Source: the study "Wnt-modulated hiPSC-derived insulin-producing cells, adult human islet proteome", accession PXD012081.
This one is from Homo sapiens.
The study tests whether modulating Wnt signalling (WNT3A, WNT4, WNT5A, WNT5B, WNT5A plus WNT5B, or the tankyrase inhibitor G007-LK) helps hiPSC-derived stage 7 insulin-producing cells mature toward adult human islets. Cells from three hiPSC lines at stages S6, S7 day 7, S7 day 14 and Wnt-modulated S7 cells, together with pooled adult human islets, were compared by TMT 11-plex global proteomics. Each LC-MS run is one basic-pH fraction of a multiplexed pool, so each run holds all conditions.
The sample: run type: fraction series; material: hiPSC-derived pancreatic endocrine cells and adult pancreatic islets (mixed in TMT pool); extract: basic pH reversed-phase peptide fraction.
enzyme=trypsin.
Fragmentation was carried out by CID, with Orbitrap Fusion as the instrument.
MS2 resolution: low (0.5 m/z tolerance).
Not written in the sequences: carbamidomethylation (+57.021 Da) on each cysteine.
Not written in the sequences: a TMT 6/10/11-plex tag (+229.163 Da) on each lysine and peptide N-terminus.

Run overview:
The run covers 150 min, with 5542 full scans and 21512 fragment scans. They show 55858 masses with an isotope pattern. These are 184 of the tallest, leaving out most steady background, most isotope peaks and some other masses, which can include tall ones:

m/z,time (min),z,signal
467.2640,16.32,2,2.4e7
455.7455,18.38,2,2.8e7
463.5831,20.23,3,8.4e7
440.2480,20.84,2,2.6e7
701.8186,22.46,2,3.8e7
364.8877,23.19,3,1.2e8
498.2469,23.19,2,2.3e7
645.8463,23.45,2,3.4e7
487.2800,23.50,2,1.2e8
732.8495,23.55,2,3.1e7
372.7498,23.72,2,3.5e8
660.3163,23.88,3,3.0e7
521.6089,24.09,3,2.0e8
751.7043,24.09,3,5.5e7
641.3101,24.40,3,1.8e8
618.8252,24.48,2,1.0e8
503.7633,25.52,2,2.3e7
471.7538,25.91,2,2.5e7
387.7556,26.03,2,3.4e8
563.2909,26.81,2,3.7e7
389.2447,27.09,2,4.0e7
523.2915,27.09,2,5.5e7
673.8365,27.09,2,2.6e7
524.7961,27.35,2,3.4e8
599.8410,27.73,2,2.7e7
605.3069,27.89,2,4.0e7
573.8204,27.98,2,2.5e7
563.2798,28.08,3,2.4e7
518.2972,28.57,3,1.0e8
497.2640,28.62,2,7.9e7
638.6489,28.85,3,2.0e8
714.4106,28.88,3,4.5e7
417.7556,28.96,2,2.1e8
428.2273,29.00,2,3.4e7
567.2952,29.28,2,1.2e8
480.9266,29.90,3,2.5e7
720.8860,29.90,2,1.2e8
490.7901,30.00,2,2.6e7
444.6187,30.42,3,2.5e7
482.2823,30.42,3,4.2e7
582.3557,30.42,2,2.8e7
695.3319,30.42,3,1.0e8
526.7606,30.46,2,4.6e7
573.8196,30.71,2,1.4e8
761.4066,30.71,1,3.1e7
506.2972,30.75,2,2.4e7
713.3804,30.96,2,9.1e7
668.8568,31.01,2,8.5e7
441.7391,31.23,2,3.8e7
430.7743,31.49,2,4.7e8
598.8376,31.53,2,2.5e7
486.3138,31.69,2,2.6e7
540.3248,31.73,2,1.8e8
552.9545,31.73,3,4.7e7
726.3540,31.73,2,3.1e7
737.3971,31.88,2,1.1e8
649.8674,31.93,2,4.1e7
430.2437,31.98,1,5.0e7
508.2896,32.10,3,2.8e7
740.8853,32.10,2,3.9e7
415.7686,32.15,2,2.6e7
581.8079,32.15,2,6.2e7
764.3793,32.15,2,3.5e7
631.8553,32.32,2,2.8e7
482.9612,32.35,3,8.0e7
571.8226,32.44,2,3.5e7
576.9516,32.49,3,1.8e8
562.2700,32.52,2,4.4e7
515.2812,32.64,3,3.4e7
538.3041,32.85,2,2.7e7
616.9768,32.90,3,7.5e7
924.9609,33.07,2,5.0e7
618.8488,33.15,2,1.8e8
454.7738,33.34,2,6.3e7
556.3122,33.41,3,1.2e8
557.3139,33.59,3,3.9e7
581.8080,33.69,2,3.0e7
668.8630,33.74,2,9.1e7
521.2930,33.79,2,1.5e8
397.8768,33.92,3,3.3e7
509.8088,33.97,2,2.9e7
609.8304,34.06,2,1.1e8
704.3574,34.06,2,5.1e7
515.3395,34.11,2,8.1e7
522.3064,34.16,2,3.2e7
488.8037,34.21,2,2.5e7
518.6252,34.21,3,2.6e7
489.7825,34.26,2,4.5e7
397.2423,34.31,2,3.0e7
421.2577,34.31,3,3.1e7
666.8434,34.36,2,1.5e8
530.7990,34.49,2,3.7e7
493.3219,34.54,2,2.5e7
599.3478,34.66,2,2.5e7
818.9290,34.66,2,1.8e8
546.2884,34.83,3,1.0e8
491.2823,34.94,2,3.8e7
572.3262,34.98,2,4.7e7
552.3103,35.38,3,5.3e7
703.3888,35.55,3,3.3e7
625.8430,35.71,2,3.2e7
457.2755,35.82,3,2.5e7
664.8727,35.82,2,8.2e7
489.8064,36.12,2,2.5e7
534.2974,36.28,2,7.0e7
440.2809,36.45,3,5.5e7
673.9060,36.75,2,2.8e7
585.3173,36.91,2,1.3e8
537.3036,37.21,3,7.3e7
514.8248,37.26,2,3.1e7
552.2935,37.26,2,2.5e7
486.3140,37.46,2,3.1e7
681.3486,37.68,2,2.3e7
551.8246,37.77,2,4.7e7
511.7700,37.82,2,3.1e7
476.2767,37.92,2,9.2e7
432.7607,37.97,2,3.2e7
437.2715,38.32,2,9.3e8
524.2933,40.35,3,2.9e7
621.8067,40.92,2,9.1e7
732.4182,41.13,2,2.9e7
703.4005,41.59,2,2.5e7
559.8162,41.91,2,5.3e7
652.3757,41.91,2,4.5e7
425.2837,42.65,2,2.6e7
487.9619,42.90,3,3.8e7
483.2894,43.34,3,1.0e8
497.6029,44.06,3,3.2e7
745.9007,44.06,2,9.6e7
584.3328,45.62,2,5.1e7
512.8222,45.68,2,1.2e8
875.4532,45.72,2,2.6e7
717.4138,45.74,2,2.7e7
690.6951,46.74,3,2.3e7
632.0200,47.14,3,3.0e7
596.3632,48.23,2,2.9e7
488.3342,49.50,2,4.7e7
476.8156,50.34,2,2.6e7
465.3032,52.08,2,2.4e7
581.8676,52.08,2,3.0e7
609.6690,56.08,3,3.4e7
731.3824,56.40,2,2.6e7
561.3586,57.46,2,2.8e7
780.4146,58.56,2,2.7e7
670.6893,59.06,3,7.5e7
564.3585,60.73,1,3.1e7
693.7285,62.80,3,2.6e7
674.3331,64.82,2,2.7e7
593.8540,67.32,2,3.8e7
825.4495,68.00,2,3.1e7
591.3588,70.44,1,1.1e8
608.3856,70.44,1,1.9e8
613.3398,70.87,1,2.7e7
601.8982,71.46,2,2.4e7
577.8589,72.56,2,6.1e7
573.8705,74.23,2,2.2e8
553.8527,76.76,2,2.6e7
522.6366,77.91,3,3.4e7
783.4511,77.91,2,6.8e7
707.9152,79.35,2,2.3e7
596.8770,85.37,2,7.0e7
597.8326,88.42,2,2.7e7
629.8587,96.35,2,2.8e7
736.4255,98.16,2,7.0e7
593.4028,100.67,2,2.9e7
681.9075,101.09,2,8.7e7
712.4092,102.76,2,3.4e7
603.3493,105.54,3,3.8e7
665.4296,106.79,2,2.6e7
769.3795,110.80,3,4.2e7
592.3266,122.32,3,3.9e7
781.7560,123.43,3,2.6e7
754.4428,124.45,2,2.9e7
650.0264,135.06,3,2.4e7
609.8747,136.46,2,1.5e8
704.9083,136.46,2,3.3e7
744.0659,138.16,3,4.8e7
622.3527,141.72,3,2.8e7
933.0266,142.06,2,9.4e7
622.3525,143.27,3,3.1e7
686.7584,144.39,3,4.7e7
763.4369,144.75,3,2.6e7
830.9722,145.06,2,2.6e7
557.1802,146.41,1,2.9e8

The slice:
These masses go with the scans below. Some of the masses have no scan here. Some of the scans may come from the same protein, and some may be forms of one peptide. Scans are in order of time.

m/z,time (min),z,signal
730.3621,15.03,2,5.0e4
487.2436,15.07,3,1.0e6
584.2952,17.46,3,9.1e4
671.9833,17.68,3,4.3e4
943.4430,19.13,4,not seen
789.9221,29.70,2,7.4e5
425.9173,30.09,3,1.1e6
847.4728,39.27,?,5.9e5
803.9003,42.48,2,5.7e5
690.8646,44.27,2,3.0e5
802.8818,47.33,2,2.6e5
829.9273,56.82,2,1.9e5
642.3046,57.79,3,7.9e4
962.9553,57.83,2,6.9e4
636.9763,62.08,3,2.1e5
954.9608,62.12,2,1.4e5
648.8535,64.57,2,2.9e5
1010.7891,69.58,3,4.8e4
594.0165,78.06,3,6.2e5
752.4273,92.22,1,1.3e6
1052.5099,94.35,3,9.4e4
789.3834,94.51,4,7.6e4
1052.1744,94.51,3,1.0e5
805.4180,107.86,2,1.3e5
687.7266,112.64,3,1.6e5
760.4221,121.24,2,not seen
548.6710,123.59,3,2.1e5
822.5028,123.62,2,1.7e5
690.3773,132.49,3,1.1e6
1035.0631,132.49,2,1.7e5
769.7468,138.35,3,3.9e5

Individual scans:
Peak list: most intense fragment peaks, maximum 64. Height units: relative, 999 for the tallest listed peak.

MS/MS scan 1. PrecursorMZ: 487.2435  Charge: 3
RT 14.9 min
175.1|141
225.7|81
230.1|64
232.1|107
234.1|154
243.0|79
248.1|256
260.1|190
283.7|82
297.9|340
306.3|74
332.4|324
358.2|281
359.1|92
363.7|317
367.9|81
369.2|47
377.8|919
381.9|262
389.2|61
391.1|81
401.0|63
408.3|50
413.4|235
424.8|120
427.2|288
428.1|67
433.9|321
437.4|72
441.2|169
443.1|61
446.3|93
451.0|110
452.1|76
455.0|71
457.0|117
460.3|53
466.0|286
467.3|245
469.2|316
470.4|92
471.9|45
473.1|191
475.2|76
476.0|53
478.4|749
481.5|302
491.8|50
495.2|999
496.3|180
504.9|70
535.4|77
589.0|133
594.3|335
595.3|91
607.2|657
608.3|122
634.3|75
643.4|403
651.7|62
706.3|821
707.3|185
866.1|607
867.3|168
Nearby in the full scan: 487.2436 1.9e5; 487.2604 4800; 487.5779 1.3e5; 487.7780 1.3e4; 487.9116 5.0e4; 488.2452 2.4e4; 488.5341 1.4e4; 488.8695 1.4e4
Fragment annotation: 175.1 is y1 +R, 391.1 is y3 +TD, 478.4 is y4 +S, 607.2 is y5 +E, 706.3 is y6 +V, 433.9 is y7++ +C, 358.2 is b1 +Q, 495.2 is b2 +H, 248.1 is b2++, 594.3 is b3 +V, 297.9 is b3++, 377.8 is b4++ +C, 427.2 is b5++ +V, 491.8 is b6++ +E, 535.4 is b7++ +S, 643.4 is b9++ +TD, 460.3 is y4-H2O, 424.8 is y7-H2O++, 634.3 is b9-H2O++, 467.3 is a2, 481.5 is parent-H2O+++, 359.1 is b1 iso1, 496.3 is b2 iso1, 595.3 is b3 iso1, 608.3 is y5 iso1, 707.3 is y6 iso1
Match: QHVCVESTDR - firm

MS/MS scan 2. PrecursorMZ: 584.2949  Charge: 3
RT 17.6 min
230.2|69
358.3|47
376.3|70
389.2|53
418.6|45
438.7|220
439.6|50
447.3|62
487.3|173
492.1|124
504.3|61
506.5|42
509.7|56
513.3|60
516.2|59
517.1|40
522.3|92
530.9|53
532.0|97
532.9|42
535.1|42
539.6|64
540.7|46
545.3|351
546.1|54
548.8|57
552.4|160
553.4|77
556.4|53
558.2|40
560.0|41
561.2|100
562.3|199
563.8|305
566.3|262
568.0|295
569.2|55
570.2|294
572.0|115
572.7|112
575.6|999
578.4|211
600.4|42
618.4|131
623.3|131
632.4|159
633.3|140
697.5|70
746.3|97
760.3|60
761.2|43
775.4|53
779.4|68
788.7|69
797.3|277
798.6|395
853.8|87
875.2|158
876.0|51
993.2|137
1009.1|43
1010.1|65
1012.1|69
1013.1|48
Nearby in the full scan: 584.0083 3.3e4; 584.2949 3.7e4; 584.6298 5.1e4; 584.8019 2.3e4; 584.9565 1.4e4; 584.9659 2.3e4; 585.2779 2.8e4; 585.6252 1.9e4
Fragment annotation: 562.3 is y5, 389.2 is y7++ +QS, 438.7 is y8++ +V, 697.5 is y12++, 358.3 is b1 +Q, 487.3 is b2 +E, 618.4 is b3 +M, 746.3 is b4 +Q, 545.3 is y5-NH3, 600.4 is b3-H2O, 578.4 is parent-H2O+++, 546.1 is y5-NH3 iso1
Match: QEMQEVQSSRSGR - firm

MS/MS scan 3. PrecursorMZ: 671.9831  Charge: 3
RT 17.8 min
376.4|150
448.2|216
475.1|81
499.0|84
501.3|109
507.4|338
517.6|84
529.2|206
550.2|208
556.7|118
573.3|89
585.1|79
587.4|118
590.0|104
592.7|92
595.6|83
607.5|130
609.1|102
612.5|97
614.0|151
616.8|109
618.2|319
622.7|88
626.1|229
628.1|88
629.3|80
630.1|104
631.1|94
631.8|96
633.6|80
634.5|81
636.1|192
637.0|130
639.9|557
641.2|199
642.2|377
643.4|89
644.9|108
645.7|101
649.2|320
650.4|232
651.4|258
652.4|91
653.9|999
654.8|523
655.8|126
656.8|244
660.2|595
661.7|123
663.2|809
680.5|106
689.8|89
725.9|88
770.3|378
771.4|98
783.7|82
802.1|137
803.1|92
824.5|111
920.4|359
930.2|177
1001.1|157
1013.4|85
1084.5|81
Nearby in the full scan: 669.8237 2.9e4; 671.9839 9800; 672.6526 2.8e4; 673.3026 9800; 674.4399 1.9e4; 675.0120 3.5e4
Fragment annotation: 448.2 is y4, 585.1 is y5 +H, 642.2 is y6 +G, 802.1 is y7 +C, 930.2 is y8 +Q, 501.3 is y9++ +A, 622.7 is y11++ +NE, 529.2 is b3 +ANN, 770.3 is b5 +LQ, 1013.4 is b7 +NE, 507.4 is b7++, 1084.5 is b8 +A, 783.7 is b12++, 920.4 is b15++ +SAD, 771.4 is b5 iso1, 803.1 is y7 iso1
Match: ANNLQNEAQCGHSADR - firm

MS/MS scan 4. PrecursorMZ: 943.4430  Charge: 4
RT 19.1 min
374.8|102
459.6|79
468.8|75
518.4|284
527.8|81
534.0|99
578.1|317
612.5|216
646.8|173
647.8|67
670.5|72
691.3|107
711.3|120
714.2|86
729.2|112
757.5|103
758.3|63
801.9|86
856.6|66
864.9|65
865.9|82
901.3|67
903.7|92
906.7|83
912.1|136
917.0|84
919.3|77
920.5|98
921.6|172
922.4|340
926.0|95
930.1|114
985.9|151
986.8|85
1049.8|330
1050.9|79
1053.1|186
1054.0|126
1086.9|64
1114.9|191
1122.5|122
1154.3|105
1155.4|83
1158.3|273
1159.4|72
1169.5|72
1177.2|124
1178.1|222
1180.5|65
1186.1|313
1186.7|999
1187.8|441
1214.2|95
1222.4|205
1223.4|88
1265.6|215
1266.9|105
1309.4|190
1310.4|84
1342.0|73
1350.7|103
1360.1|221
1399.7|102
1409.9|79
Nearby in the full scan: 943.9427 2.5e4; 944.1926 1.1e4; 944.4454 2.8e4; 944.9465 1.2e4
Fragment annotation: 534.0 is y8++, 670.5 is y11++ +GSE, 757.5 is y13++ +SS, 864.9 is y15++ +QS, 922.4 is y16++ +N, 985.9 is y17++ +Q, 1049.8 is y18++ +Q, 1114.9 is y19++ +E, 1158.3 is y20++ +S, 1186.7 is y21++ +G, 1222.4 is y22++ +A, 1309.4 is y24++ +SS, 1360.1 is y25++ +T, 578.1 is b10++, 1399.7 is b13 +SSA, 1265.6 is y23++ or y10-NH3
Match: SSSTSSSTVTSSAGSEQQNQSSSGSESTDKGSSR - good

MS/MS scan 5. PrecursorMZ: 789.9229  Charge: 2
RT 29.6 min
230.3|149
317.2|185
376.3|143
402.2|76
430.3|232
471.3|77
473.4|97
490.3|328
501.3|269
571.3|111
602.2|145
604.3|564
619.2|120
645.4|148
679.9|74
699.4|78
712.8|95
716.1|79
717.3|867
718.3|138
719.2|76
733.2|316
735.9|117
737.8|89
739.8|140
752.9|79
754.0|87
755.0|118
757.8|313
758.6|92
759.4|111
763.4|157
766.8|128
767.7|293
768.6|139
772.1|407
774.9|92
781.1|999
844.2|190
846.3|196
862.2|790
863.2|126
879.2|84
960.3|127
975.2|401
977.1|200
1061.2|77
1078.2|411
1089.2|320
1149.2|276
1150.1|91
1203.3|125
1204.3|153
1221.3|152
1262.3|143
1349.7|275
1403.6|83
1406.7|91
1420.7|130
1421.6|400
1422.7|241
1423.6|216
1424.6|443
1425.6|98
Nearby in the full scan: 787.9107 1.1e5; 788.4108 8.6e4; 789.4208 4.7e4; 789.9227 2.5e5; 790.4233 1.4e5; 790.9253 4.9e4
Fragment annotation: 490.3 is y2 +NK, 733.2 is y4 +DQ, 862.2 is y5 +E, 975.2 is y6 +L, 1262.3 is y9 +SAE, 317.2 is b1 +S, 604.3 is b4 +SAE, 717.3 is b5 +L, 846.3 is b6 +E, 1089.2 is b8 +DQ, 1203.3 is b9 +N, 716.1 is y4-NH3, 844.2 is y5-H2O, 699.4 is b5-H2O, 1061.2 is a8, 781.1 is parent-H2O++, 718.3 is b5 iso1, 863.2 is y5 iso1
Match: SSAELEDQNK - firm

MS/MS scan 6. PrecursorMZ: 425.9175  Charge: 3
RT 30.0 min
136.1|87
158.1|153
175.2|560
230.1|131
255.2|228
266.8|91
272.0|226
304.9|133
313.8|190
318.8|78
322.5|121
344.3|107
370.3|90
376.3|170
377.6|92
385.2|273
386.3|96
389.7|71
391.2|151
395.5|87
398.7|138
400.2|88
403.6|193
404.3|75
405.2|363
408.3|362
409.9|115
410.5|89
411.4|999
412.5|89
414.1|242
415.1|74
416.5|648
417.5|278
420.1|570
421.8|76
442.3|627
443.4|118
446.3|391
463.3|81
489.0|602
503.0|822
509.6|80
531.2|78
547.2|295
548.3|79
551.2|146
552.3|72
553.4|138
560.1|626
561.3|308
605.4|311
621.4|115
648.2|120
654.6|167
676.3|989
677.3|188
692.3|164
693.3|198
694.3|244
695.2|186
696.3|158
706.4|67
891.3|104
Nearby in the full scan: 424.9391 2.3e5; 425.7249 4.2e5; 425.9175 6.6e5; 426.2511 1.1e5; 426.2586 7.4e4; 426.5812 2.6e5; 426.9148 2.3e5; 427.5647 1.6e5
Fragment annotation: 175.2 is y1 +R, 385.2 is y3 +IP, 442.3 is y4 +G, 605.4 is y5 +Y, 706.4 is y6 +T, 503.0 is b7++, 158.1 is y1-NH3, 255.2 is y2-NH3, 553.4 is b3-NH3, 420.1 is parent-H2O+++, 136.1 is imm Y, 443.4 is y4 iso1
Match: RPSTYGIPR - firm

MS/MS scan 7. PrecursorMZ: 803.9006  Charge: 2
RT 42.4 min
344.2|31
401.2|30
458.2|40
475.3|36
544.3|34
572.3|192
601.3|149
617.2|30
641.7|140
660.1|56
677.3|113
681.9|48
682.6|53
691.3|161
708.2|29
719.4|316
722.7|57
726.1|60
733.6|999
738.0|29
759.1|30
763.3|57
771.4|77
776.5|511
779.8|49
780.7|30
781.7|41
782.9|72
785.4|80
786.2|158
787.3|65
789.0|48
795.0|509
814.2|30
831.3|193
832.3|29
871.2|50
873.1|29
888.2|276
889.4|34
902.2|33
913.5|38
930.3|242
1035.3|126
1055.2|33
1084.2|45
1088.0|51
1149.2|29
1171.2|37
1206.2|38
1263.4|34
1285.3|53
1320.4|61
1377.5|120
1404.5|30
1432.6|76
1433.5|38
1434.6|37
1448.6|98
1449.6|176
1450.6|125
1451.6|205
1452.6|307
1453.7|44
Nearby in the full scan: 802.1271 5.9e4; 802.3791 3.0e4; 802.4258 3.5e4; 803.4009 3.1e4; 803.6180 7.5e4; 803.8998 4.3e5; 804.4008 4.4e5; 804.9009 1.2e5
Fragment annotation: 677.3 is y6, 831.3 is y8 +PG, 888.2 is y9 +G, 1035.3 is y10 +F, 1320.4 is y14, 344.2 is b2 +GG, 401.2 is b3 +G, 458.2 is b4 +G, 572.3 is b5 +N, 719.4 is b6 +F, 776.5 is b7 +G, 930.3 is b9 +PG, 1432.6 is b14, 660.1 is y6-NH3, 871.2 is y9-NH3, 913.5 is b9-NH3, 544.3 is a5, 691.3 is a6, 795.0 is parent-H2O++, 832.3 is y8 iso1, 889.4 is y9 iso1, 1433.5 is b14 iso1
Match: GGGGNFGPGPGSNFR - firm

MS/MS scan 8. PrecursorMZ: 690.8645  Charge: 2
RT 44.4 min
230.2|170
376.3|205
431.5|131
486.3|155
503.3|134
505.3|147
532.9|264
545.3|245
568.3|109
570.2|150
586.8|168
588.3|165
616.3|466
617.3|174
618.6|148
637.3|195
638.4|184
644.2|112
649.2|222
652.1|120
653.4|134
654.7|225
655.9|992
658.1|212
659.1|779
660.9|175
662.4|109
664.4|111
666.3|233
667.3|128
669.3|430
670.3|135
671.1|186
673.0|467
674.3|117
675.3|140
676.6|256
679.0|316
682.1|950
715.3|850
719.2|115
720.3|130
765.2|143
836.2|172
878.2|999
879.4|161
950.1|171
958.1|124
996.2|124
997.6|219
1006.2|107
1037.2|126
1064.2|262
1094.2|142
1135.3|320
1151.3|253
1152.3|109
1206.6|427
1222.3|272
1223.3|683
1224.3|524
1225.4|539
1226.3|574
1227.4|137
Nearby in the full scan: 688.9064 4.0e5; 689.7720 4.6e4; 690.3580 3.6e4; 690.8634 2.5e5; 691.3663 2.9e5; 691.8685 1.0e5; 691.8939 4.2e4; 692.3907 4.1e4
Fragment annotation: 503.3 is y4, 666.3 is y5 +Y, 545.3 is b4, 616.3 is b5 +A, 715.3 is b6 +V, 1206.6 is b10, 649.2 is y5-NH3, 588.3 is a5, 682.1 is parent-H2O++, 617.3 is b5 iso1, 667.3 is y5 iso1
Match: GGSNAVYWAAR - firm

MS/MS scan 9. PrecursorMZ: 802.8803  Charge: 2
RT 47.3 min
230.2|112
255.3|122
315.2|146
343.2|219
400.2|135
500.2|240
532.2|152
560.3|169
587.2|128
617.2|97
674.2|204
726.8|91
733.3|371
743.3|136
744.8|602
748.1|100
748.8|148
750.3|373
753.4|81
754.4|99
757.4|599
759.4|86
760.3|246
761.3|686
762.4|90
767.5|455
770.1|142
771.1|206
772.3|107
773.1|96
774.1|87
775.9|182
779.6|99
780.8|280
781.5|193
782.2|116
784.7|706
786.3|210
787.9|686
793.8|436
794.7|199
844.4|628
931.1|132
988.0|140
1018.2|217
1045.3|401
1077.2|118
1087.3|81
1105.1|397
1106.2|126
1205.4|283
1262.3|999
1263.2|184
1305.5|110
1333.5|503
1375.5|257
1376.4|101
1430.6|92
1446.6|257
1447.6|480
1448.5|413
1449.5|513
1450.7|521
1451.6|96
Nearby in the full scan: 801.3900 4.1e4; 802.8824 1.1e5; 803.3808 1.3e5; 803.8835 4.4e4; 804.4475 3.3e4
Fragment annotation: 500.2 is y4, 587.2 is y5 +S, 844.4 is y7 +PC, 931.1 is y8 +S, 1045.3 is y10 +GG, 1205.4 is y11 +C, 1262.3 is y12 +G, 343.2 is b1 +L, 400.2 is b2 +G, 560.3 is b3 +C, 617.2 is b4 +G, 674.2 is b5 +G, 761.3 is b6 +S, 1018.2 is b8 +PC, 1333.5 is b11 +SPM, 1430.6 is b12 +P, 743.3 is b6-H2O, 1087.3 is b9-H2O, 315.2 is a1, 532.2 is a3, 793.8 is parent-H2O++, 762.4 is b6 iso1, 1263.2 is y12 iso1
Match: LGCGGSPCSPMPR - firm

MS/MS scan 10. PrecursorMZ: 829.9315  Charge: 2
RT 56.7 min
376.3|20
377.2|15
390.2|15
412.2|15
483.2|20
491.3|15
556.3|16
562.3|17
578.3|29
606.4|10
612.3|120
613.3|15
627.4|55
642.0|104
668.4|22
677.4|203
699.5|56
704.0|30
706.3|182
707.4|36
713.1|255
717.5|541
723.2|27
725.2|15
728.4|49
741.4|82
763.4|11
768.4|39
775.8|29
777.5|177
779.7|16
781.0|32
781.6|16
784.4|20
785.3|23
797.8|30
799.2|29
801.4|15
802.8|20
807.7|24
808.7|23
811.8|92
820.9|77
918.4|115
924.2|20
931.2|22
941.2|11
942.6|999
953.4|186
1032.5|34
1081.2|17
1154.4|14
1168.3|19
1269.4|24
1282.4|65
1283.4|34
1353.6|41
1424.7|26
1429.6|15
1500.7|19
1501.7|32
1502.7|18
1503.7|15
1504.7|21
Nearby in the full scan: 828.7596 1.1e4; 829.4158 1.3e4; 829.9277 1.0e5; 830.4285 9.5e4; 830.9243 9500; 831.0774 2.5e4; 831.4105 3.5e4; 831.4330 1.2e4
Fragment annotation: 717.5 is y8, 1032.5 is y11 +TTL, 556.3 is b4, 627.4 is b5 +A, 728.4 is b6 +T, 942.6 is b8 +TL, 1353.6 is b13, 1424.7 is b14 +A, 820.9 is parent-H2O++
Match: TGPAATTLPDGAAAES - good

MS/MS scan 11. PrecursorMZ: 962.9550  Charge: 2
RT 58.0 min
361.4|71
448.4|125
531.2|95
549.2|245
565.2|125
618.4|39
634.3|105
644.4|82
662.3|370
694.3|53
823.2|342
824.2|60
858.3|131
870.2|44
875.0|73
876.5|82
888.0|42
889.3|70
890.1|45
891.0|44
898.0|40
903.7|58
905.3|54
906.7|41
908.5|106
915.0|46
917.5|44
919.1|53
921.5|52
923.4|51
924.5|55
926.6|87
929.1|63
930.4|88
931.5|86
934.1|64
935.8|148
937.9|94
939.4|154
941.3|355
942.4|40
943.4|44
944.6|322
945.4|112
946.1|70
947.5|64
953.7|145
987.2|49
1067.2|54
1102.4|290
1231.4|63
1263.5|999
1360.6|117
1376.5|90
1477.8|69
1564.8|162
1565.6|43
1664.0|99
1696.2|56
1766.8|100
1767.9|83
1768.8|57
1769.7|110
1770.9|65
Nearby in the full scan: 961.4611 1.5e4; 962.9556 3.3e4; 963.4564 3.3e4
Fragment annotation: 565.2 is y5, 694.3 is y6 +E, 823.2 is y7 +E, 1067.2 is y9 +ED, 1263.5 is y11 +PV, 1376.5 is y12 +L, 1477.8 is y13 +T, 1564.8 is y14 +S, 361.4 is b1 +M, 448.4 is b2 +S, 549.2 is b3 +T, 662.3 is b4 +L, 858.3 is b6 +PV, 1102.4 is b8 +ED, 1231.4 is b9 +E, 1360.6 is b10 +E, 1664.0 is b13 +SSE, 531.2 is b3-H2O, 644.4 is b4-H2O, 634.3 is a4, 953.7 is parent-H2O++, 824.2 is y7 iso1, 1565.6 is y14 iso1
Match: MSTLPVEDEESSESR - firm

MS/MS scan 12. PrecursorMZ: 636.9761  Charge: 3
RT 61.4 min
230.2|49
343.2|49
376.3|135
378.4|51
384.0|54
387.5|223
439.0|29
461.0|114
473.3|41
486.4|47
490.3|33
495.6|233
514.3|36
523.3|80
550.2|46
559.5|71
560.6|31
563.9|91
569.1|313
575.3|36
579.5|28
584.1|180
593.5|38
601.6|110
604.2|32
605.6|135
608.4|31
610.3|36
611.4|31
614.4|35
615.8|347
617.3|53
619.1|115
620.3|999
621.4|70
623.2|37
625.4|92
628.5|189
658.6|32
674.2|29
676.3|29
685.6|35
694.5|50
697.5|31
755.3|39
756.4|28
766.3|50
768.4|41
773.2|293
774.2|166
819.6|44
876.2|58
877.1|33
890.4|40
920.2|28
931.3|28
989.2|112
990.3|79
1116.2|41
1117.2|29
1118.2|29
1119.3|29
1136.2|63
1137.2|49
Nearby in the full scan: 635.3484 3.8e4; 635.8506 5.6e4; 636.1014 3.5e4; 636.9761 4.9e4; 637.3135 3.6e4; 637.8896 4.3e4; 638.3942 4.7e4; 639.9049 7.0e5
Fragment annotation: 676.3 is y6, 773.2 is y7 +P, 387.5 is y7++, 920.2 is y8 +F, 461.0 is y8++, 876.2 is b6, 989.2 is b7 +L, 495.6 is b7++, 1136.2 is b8 +F, 569.1 is b8++, 774.2 is y7 iso1, 877.1 is b6 iso1, 990.3 is b7 iso1, 1137.2 is b8 iso1
Match: NSSQDDLFPTSDTPR - good

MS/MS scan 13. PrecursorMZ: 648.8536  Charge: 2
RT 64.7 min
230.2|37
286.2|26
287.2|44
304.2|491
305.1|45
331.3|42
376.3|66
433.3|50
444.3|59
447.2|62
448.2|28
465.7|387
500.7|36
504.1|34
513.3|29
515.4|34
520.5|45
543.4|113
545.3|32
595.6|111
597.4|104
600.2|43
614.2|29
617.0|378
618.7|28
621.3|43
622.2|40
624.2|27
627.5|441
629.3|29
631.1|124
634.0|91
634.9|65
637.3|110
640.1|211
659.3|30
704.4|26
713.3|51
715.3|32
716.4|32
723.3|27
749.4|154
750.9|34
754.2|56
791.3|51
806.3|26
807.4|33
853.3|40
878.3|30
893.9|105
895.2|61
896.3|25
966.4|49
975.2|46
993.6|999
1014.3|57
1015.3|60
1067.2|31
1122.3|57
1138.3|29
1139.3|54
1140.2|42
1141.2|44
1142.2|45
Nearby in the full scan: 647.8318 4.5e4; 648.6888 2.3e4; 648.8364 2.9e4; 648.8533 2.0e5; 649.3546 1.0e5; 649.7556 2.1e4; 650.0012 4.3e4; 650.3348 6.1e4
Fragment annotation: 304.2 is y2 +ER, 754.2 is y6, 853.3 is y7 +V, 966.4 is y8 +L, 331.3 is b1 +T, 444.3 is b2 +L, 543.4 is b3 +V, 993.6 is b7, 286.2 is y2-H2O, 287.2 is y2-NH3, 515.4 is a3, 640.1 is parent-H2O++
Match: TLVTFSDER - firm

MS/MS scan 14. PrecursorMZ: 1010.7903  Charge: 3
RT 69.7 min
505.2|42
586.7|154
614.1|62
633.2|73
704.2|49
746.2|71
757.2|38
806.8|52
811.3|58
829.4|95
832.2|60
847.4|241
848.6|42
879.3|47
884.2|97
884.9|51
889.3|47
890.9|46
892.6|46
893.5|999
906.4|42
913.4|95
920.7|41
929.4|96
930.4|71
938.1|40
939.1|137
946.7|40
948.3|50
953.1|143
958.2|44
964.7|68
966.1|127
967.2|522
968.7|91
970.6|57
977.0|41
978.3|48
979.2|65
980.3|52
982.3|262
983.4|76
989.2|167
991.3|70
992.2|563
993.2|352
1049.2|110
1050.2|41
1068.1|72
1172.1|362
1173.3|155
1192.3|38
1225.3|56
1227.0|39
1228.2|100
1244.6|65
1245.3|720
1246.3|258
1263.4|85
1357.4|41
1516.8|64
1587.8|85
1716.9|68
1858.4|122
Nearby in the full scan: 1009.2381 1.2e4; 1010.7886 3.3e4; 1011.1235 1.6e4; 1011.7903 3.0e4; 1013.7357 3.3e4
Fragment annotation: 633.2 is y6, 704.2 is y7 +A, 832.2 is y9 +GA, 1172.1 is y12 +PQD, 586.7 is y12++, 893.5 is y17++, 991.3 is y19++ +PV, 889.3 is b8, 1049.2 is b9 +C, 1245.3 is b11 +PV, 1858.4 is b16, 978.3 is b17++ +P, 1263.4 is b24++, 884.2 is y17-H2O++, 982.3 is y19-H2O++, 920.7 is b16-H2O++, 1228.2 is b23++ or b11-NH3, 1050.2 is b9 iso1, 1173.3 is y12 iso1, 1246.3 is b11 iso1
Match: CGSGGPGSCPVPQECVPQDGAAGAGLCR - good

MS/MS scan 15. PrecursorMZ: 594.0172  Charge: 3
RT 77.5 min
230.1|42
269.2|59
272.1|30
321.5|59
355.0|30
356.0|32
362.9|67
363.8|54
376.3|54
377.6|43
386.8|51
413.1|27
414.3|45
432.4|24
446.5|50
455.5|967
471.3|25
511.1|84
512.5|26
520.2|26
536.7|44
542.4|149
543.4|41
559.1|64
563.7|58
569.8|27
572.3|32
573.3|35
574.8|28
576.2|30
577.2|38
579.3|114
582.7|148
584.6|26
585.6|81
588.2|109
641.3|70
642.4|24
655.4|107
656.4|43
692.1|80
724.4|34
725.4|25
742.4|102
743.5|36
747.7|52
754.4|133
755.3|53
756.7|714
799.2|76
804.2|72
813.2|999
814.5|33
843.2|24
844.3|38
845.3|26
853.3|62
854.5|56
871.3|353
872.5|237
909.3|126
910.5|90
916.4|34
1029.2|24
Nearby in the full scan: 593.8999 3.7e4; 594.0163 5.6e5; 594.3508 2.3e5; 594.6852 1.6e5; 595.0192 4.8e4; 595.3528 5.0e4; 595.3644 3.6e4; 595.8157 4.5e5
Fragment annotation: 269.2 is y2 +IH, 909.3 is y6, 455.5 is y6++, 414.3 is b2 +AL, 542.4 is b3 +Q, 655.4 is b4 +L, 742.4 is b5 +S, 871.3 is b6 +E, 756.7 is b10++, 813.2 is b11++ +I, 724.4 is b5-H2O, 511.1 is y7-H2O++ or y7-NH3++, 588.2 is parent-H2O+++, 543.4 is b3 iso1, 656.4 is b4 iso1, 743.5 is b5 iso1
Match: ALQLSEPGKEIH - firm

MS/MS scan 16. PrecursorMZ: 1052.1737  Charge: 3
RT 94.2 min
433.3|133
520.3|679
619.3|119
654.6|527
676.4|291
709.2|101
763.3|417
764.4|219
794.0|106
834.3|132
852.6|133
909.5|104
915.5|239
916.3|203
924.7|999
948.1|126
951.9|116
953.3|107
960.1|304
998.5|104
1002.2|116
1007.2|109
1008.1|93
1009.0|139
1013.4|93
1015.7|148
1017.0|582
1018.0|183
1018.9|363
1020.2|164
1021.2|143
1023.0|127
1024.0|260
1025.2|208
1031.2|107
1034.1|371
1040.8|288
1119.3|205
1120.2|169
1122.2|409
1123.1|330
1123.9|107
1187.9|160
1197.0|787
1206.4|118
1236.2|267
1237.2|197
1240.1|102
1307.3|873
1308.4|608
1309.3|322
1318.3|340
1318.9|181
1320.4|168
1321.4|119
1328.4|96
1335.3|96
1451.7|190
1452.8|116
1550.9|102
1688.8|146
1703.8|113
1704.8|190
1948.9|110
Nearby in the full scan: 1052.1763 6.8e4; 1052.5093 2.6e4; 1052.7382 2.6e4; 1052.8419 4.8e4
Fragment annotation: 520.3 is y3 +SGK, 619.3 is y4 +V, 676.4 is y5 +G, 763.3 is y6 +S, 834.3 is y7 +A, 948.1 is y8 +N, 1119.3 is y10 +GN, 1206.4 is y11 +S, 1320.4 is y12 +N, 1451.7 is y13 +M, 924.7 is y17++, 960.1 is y18++ +A, 1017.0 is y19++ +N, 1122.2 is b8, 1236.2 is b9 +N, 1307.3 is b10 +A, 1703.8 is b14, 852.6 is b14++, 1018.9 is b17++ +MNS, 1197.0 is b21++, 1240.1 is b22++ +S, 1318.3 is b24++ +GV, 433.3 is y2 or b5++, 764.4 is y6 iso1, 1120.2 is y10 iso1, 1123.1 is b8 iso1, 1237.2 is b9 iso1, 1308.4 is b10 iso1, 1321.4 is y12 iso1, 1452.8 is y13 iso1
Match: SNCCNSAVNAPSLVMNSGNNASGVSGK - firm

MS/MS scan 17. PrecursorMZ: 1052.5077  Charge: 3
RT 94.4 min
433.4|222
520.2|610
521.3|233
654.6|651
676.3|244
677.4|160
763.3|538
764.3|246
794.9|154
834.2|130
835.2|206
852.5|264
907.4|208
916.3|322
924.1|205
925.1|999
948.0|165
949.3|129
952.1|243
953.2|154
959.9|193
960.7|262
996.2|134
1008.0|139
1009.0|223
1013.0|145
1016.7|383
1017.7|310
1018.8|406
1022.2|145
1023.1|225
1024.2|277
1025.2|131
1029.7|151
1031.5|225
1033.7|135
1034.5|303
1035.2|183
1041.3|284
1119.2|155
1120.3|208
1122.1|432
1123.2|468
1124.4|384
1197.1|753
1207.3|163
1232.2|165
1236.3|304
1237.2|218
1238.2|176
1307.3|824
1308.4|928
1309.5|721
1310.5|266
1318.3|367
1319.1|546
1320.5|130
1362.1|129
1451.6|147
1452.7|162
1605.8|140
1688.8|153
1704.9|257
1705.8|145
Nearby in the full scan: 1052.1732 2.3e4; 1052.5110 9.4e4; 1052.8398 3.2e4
Fragment annotation: 520.2 is y3 +SGK, 676.3 is y5 +GV, 763.3 is y6 +S, 834.2 is y7 +A, 1119.2 is y10 +GNN, 1320.5 is y12 +NS, 1451.6 is y13 +M, 924.1 is y17++, 959.9 is y18++ +A, 1016.7 is y19++ +N, 1024.2 is b7, 1123.2 is b8 +V, 1308.4 is b10 +NA, 1018.8 is b17++, 1197.1 is b21++, 1318.3 is b24++ +SGV, 1362.1 is b25++ +S, 1008.0 is y19-H2O++, 521.3 is y3 iso1, 764.3 is y6 iso1, 1025.2 is b7 iso1, 1124.4 is b8 iso1, 1309.5 is b10 iso1, 1452.7 is y13 iso1
Match: SN(+0.98)CCNSAVNAPSLVMNSGNNASGVSGK - speculative; or SNCCN(+0.98)SAVNAPSLVMNSGNNASGVSGK - speculative; or SNCCNSAVNAPSLVMNSGNN(+0.98)ASGVSGK - speculative; or SNCCNSAVN(+0.98)APSLVMNSGNNASGVSGK - speculative

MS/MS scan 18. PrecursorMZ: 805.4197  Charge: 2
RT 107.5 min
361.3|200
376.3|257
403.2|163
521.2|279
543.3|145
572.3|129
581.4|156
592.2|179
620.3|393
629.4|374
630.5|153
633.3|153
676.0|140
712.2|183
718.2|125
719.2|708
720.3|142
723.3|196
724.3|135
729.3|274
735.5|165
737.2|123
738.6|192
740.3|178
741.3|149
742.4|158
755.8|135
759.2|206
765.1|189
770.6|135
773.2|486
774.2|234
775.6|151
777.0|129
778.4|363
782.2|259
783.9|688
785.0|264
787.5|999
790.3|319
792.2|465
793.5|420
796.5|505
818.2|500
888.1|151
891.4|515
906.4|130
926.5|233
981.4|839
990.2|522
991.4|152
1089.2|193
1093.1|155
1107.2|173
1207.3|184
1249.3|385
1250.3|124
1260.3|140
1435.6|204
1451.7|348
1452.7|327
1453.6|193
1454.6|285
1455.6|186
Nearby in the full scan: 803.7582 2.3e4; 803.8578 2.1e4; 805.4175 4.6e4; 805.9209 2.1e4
Fragment annotation: 403.2 is y3 +VER, 629.4 is y5 +PE, 792.2 is y6 +Y, 891.4 is y7 +V, 990.2 is y8 +V, 1249.3 is y10 +CV, 361.3 is b1 +M, 521.2 is b2 +C, 620.3 is b3 +V, 719.2 is b4 +V, 818.2 is b5 +V, 981.4 is b6 +Y, 1207.3 is b8 +PE, 1435.6 is b10 +VE, 592.2 is a3, 796.5 is parent-H2O++, 630.5 is y5 iso1, 720.3 is b4 iso1, 991.4 is y8 iso1, 1250.3 is y10 iso1
Match: MCVVVYPEVER - firm

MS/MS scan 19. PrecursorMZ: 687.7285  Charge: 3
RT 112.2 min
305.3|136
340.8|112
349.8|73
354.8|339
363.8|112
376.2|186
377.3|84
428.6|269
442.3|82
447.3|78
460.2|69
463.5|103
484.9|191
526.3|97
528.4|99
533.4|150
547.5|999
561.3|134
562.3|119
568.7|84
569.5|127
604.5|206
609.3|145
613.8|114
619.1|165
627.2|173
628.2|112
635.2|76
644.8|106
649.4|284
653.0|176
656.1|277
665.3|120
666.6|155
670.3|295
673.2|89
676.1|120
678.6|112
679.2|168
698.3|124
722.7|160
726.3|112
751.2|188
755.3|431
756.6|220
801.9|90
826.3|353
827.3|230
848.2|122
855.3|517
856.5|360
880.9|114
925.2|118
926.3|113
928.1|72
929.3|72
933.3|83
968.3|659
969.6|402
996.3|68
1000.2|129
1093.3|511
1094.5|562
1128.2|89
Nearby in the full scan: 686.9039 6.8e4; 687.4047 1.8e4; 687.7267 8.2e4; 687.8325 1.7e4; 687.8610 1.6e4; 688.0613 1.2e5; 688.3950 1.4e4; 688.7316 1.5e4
Fragment annotation: 460.2 is y4, 561.3 is y5 +T, 698.3 is y6 +H, 349.8 is y6++, 755.3 is y7 +G, 826.3 is y8 +A, 925.2 is y9 +V, 463.5 is y9++, 996.3 is y10 +A, 1093.3 is y11 +P, 547.5 is y11++, 880.9 is y17++, 526.3 is b3 +APQ, 627.2 is b4 +T, 726.3 is b5 +V, 855.3 is b6 +E, 968.3 is b7 +L, 568.7 is b9++ +PA, 751.2 is b13++, 609.3 is b10-H2O++ or b4-H2O, 827.3 is y8 iso1, 856.5 is b6 iso1
Match: APQTVELPAVAGHTLTAR - firm

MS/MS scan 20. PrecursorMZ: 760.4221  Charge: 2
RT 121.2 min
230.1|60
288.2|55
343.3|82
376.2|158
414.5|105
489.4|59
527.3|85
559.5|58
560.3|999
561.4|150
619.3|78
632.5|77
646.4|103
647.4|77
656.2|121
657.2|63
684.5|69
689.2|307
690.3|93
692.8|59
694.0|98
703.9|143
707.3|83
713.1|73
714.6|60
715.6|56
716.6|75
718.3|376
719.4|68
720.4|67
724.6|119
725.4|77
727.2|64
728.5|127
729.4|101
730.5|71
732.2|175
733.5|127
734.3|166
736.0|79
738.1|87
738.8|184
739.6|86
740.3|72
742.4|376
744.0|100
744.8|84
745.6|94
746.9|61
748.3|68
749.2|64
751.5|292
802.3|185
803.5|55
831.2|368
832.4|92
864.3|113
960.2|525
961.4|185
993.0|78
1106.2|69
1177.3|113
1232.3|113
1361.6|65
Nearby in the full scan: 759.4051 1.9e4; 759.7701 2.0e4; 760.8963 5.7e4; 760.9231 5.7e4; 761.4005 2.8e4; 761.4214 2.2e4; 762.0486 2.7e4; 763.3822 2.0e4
Fragment annotation: 288.2 is y2 +IR, 864.3 is y7, 1106.2 is y9 +IE, 1177.3 is y10 +A, 343.3 is b1 +L, 527.3 is b3 +AI, 656.2 is b4 +E, 1232.3 is b9, 740.3 is b5-NH3, 751.5 is parent-H2O++, 657.2 is b4 iso1
Match: LAIETTMNEIR - fair

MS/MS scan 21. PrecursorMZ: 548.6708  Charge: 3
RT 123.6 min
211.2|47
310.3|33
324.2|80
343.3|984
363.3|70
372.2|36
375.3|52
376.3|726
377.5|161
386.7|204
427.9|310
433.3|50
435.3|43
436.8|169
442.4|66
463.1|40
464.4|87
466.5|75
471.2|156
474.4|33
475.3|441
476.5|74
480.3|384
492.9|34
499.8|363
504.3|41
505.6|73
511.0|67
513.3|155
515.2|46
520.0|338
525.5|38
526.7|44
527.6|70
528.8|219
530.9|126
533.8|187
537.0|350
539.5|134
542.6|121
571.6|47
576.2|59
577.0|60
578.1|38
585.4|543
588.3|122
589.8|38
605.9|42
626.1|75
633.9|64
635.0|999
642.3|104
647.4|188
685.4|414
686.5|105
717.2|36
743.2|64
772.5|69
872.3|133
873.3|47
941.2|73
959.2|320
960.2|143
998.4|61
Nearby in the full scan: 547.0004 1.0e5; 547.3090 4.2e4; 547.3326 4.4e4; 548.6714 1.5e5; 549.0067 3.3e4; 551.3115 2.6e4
Fragment annotation: 376.3 is y1 +K, 475.3 is y2 +V, 588.3 is y3 +L, 685.4 is y4 +P, 343.3 is y4++, 772.5 is y5 +S, 386.7 is y5++, 642.3 is b4, 743.2 is b5 +T, 372.2 is b5++, 872.3 is b6 +E, 436.8 is b6++, 959.2 is b7 +S, 480.3 is b7++, 528.8 is b8++ +P, 585.4 is b9++ +L, 635.0 is b10++ +V, 427.9 is b6-H2O++, 471.2 is b7-H2O++, 520.0 is b8-H2O++, 515.2 is a3, 476.5 is y2 iso1, 686.5 is y4 iso1, 873.3 is b6 iso1, 960.2 is b7 iso1
Match: ALEVTESPLVK - firm

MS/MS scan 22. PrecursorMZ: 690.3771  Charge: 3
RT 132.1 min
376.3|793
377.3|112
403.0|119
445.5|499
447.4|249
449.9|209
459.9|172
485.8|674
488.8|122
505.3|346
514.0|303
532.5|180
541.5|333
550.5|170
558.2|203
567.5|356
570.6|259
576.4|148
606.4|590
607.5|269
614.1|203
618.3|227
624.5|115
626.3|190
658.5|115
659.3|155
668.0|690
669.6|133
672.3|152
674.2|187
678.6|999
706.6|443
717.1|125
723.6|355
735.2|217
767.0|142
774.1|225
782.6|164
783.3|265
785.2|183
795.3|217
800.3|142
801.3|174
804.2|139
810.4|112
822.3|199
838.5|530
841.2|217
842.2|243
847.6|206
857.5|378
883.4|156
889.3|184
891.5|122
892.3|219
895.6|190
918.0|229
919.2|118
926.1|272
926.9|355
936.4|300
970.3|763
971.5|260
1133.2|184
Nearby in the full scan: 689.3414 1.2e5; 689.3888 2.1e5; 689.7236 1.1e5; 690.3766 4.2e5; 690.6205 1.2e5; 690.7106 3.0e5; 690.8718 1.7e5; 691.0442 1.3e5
Fragment annotation: 376.3 is y1 +K, 505.3 is y2 +E, 606.4 is y3 +T, 735.2 is y4 +E, 822.3 is y5 +S, 936.4 is y6 +N, 550.5 is y7++ +Y, 558.2 is b3 +LTN, 857.5 is b6 +LEG, 485.8 is b7++ +I, 567.5 is b8++ +Y, 624.5 is b9++ +N, 668.0 is b10++ +S, 847.6 is b13++ +ETE, 723.6 is b11-H2O++, 838.5 is b13-H2O++, 377.3 is y1 iso1, 607.5 is y3 iso1
Match: LTNLEGIYNSETEK - firm

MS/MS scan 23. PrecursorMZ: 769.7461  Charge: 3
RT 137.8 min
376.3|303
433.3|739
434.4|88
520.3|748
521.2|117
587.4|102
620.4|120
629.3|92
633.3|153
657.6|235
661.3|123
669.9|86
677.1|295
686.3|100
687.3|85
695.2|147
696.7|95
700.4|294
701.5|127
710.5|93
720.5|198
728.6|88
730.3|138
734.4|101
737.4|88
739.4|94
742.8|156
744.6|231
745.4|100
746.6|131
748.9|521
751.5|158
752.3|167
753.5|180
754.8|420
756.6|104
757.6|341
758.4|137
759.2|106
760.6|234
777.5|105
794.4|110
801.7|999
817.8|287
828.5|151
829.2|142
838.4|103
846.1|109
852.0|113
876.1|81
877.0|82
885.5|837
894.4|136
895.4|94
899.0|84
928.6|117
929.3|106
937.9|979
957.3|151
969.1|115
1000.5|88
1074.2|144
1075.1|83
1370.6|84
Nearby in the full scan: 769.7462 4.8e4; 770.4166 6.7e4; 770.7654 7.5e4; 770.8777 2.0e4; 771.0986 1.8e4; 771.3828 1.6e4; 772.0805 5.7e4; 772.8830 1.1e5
Fragment annotation: 376.3 is y1 +K, 433.3 is y2 +G, 520.3 is y3 +S, 633.3 is y4 +L, 720.5 is y5 +S, 777.5 is y6 +G, 587.4 is b3 +DLE, 700.4 is b4 +L, 629.3 is b10++, 686.3 is b11++ +L, 794.4 is b13++ +CG, 838.4 is b14++ +S, 894.4 is b15++ +L, 937.9 is b16++ +S, 620.4 is b10-H2O++, 677.1 is b11-H2O++, 885.5 is b15-H2O++, 434.4 is y2 iso1, 521.2 is y3 iso1, 701.5 is b4 iso1
Match: DLELTPNSGTLCGSLSGK - firm

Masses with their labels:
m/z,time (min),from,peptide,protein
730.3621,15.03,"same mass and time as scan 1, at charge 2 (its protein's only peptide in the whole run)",QHVCVESTDR,PCSK5 (rests on one peptide)
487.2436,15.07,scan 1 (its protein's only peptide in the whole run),QHVCVESTDR,PCSK5 (rests on one peptide)
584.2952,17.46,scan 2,QEMQEVQSSRSGR,HNRNPA2B1
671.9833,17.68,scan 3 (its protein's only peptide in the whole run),ANNLQNEAQCGHSADR,AGBL5 (rests on one peptide)
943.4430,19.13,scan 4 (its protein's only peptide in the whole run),SSSTSSSTVTSSAGSEQQNQSSSGSESTDKGSSR,RYBP (rests on one peptide)
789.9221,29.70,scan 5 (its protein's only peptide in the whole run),SSAELEDQNK,MTCL2 (rests on one peptide)
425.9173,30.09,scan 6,RPSTYGIPR,GTF2I
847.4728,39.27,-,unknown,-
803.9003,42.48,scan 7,GGGGNFGPGPGSNFR,HNRNPA2B1
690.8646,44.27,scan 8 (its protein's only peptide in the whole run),GGSNAVYWAAR,DAPK1 (rests on one peptide)
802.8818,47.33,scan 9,LGCGGSPCSPMPR,MEGF8
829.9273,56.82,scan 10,TGPAATTLPDGAAAES,P4HB
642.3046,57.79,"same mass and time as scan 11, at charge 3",MSTLPVEDEESSESR,GTF2I
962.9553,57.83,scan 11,MSTLPVEDEESSESR,GTF2I
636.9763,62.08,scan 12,NSSQDDLFPTSDTPR,RPAP3
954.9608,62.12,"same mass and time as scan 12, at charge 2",NSSQDDLFPTSDTPR,RPAP3
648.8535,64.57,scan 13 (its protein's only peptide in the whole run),TLVTFSDER,INSR (rests on one peptide)
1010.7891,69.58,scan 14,CGSGGPGSCPVPQECVPQDGAAGAGLCR,MEGF8
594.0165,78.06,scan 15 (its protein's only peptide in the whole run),ALQLSEPGKEIH,TMEM126A (rests on one peptide)
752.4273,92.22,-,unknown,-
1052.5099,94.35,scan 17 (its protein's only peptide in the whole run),SN(+0.98)CCNSAVNAPSLVMNSGNNASGVSGK (only a guess),"ANKRD50, if the peptide is right (rests on one peptide)"
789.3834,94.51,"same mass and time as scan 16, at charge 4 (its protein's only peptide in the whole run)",SNCCNSAVNAPSLVMNSGNNASGVSGK,ANKRD50 (rests on one peptide)
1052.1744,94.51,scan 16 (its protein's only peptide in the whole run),SNCCNSAVNAPSLVMNSGNNASGVSGK,ANKRD50 (rests on one peptide)
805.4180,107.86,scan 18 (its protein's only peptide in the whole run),MCVVVYPEVER,SLC7A8 (rests on one peptide)
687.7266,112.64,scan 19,APQTVELPAVAGHTLTAR,MEGF8
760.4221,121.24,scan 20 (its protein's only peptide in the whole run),LAIETTMNEIR (uncertain),"SZT2, if the peptide is right (rests on one peptide)"
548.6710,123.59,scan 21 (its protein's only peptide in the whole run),ALEVTESPLVK,SREBF2 (rests on one peptide)
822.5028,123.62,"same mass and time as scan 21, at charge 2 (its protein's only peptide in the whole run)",ALEVTESPLVK,SREBF2 (rests on one peptide)
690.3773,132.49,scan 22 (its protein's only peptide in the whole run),LTNLEGIYNSETEK,MYO5A (rests on one peptide)
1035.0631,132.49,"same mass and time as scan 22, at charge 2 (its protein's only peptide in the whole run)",LTNLEGIYNSETEK,MYO5A (rests on one peptide)
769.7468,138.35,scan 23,DLELTPNSGTLCGSLSGK,MPP2

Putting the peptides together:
- Scans 2 and 7: 2 peptides of Heterogeneous nuclear ribonucleoproteins A2/B1 (HNRNPA2B1, P22626). These scans cover residues 191-203 and 214-228 of its 353 residues.
- Scans 6 and 11: 2 peptides of General transcription factor II-I (GTF2I, P78347). These scans cover residues 6-20 and 410-418 of its 998 residues.
- Scans 9, 14 and 19: 3 peptides of Multiple epidermal growth factor-like domains protein 8 (MEGF8, Q7Z7M0). These scans cover residues 1407-1434, 1611-1628 and 1908-1920 of its 2845 residues.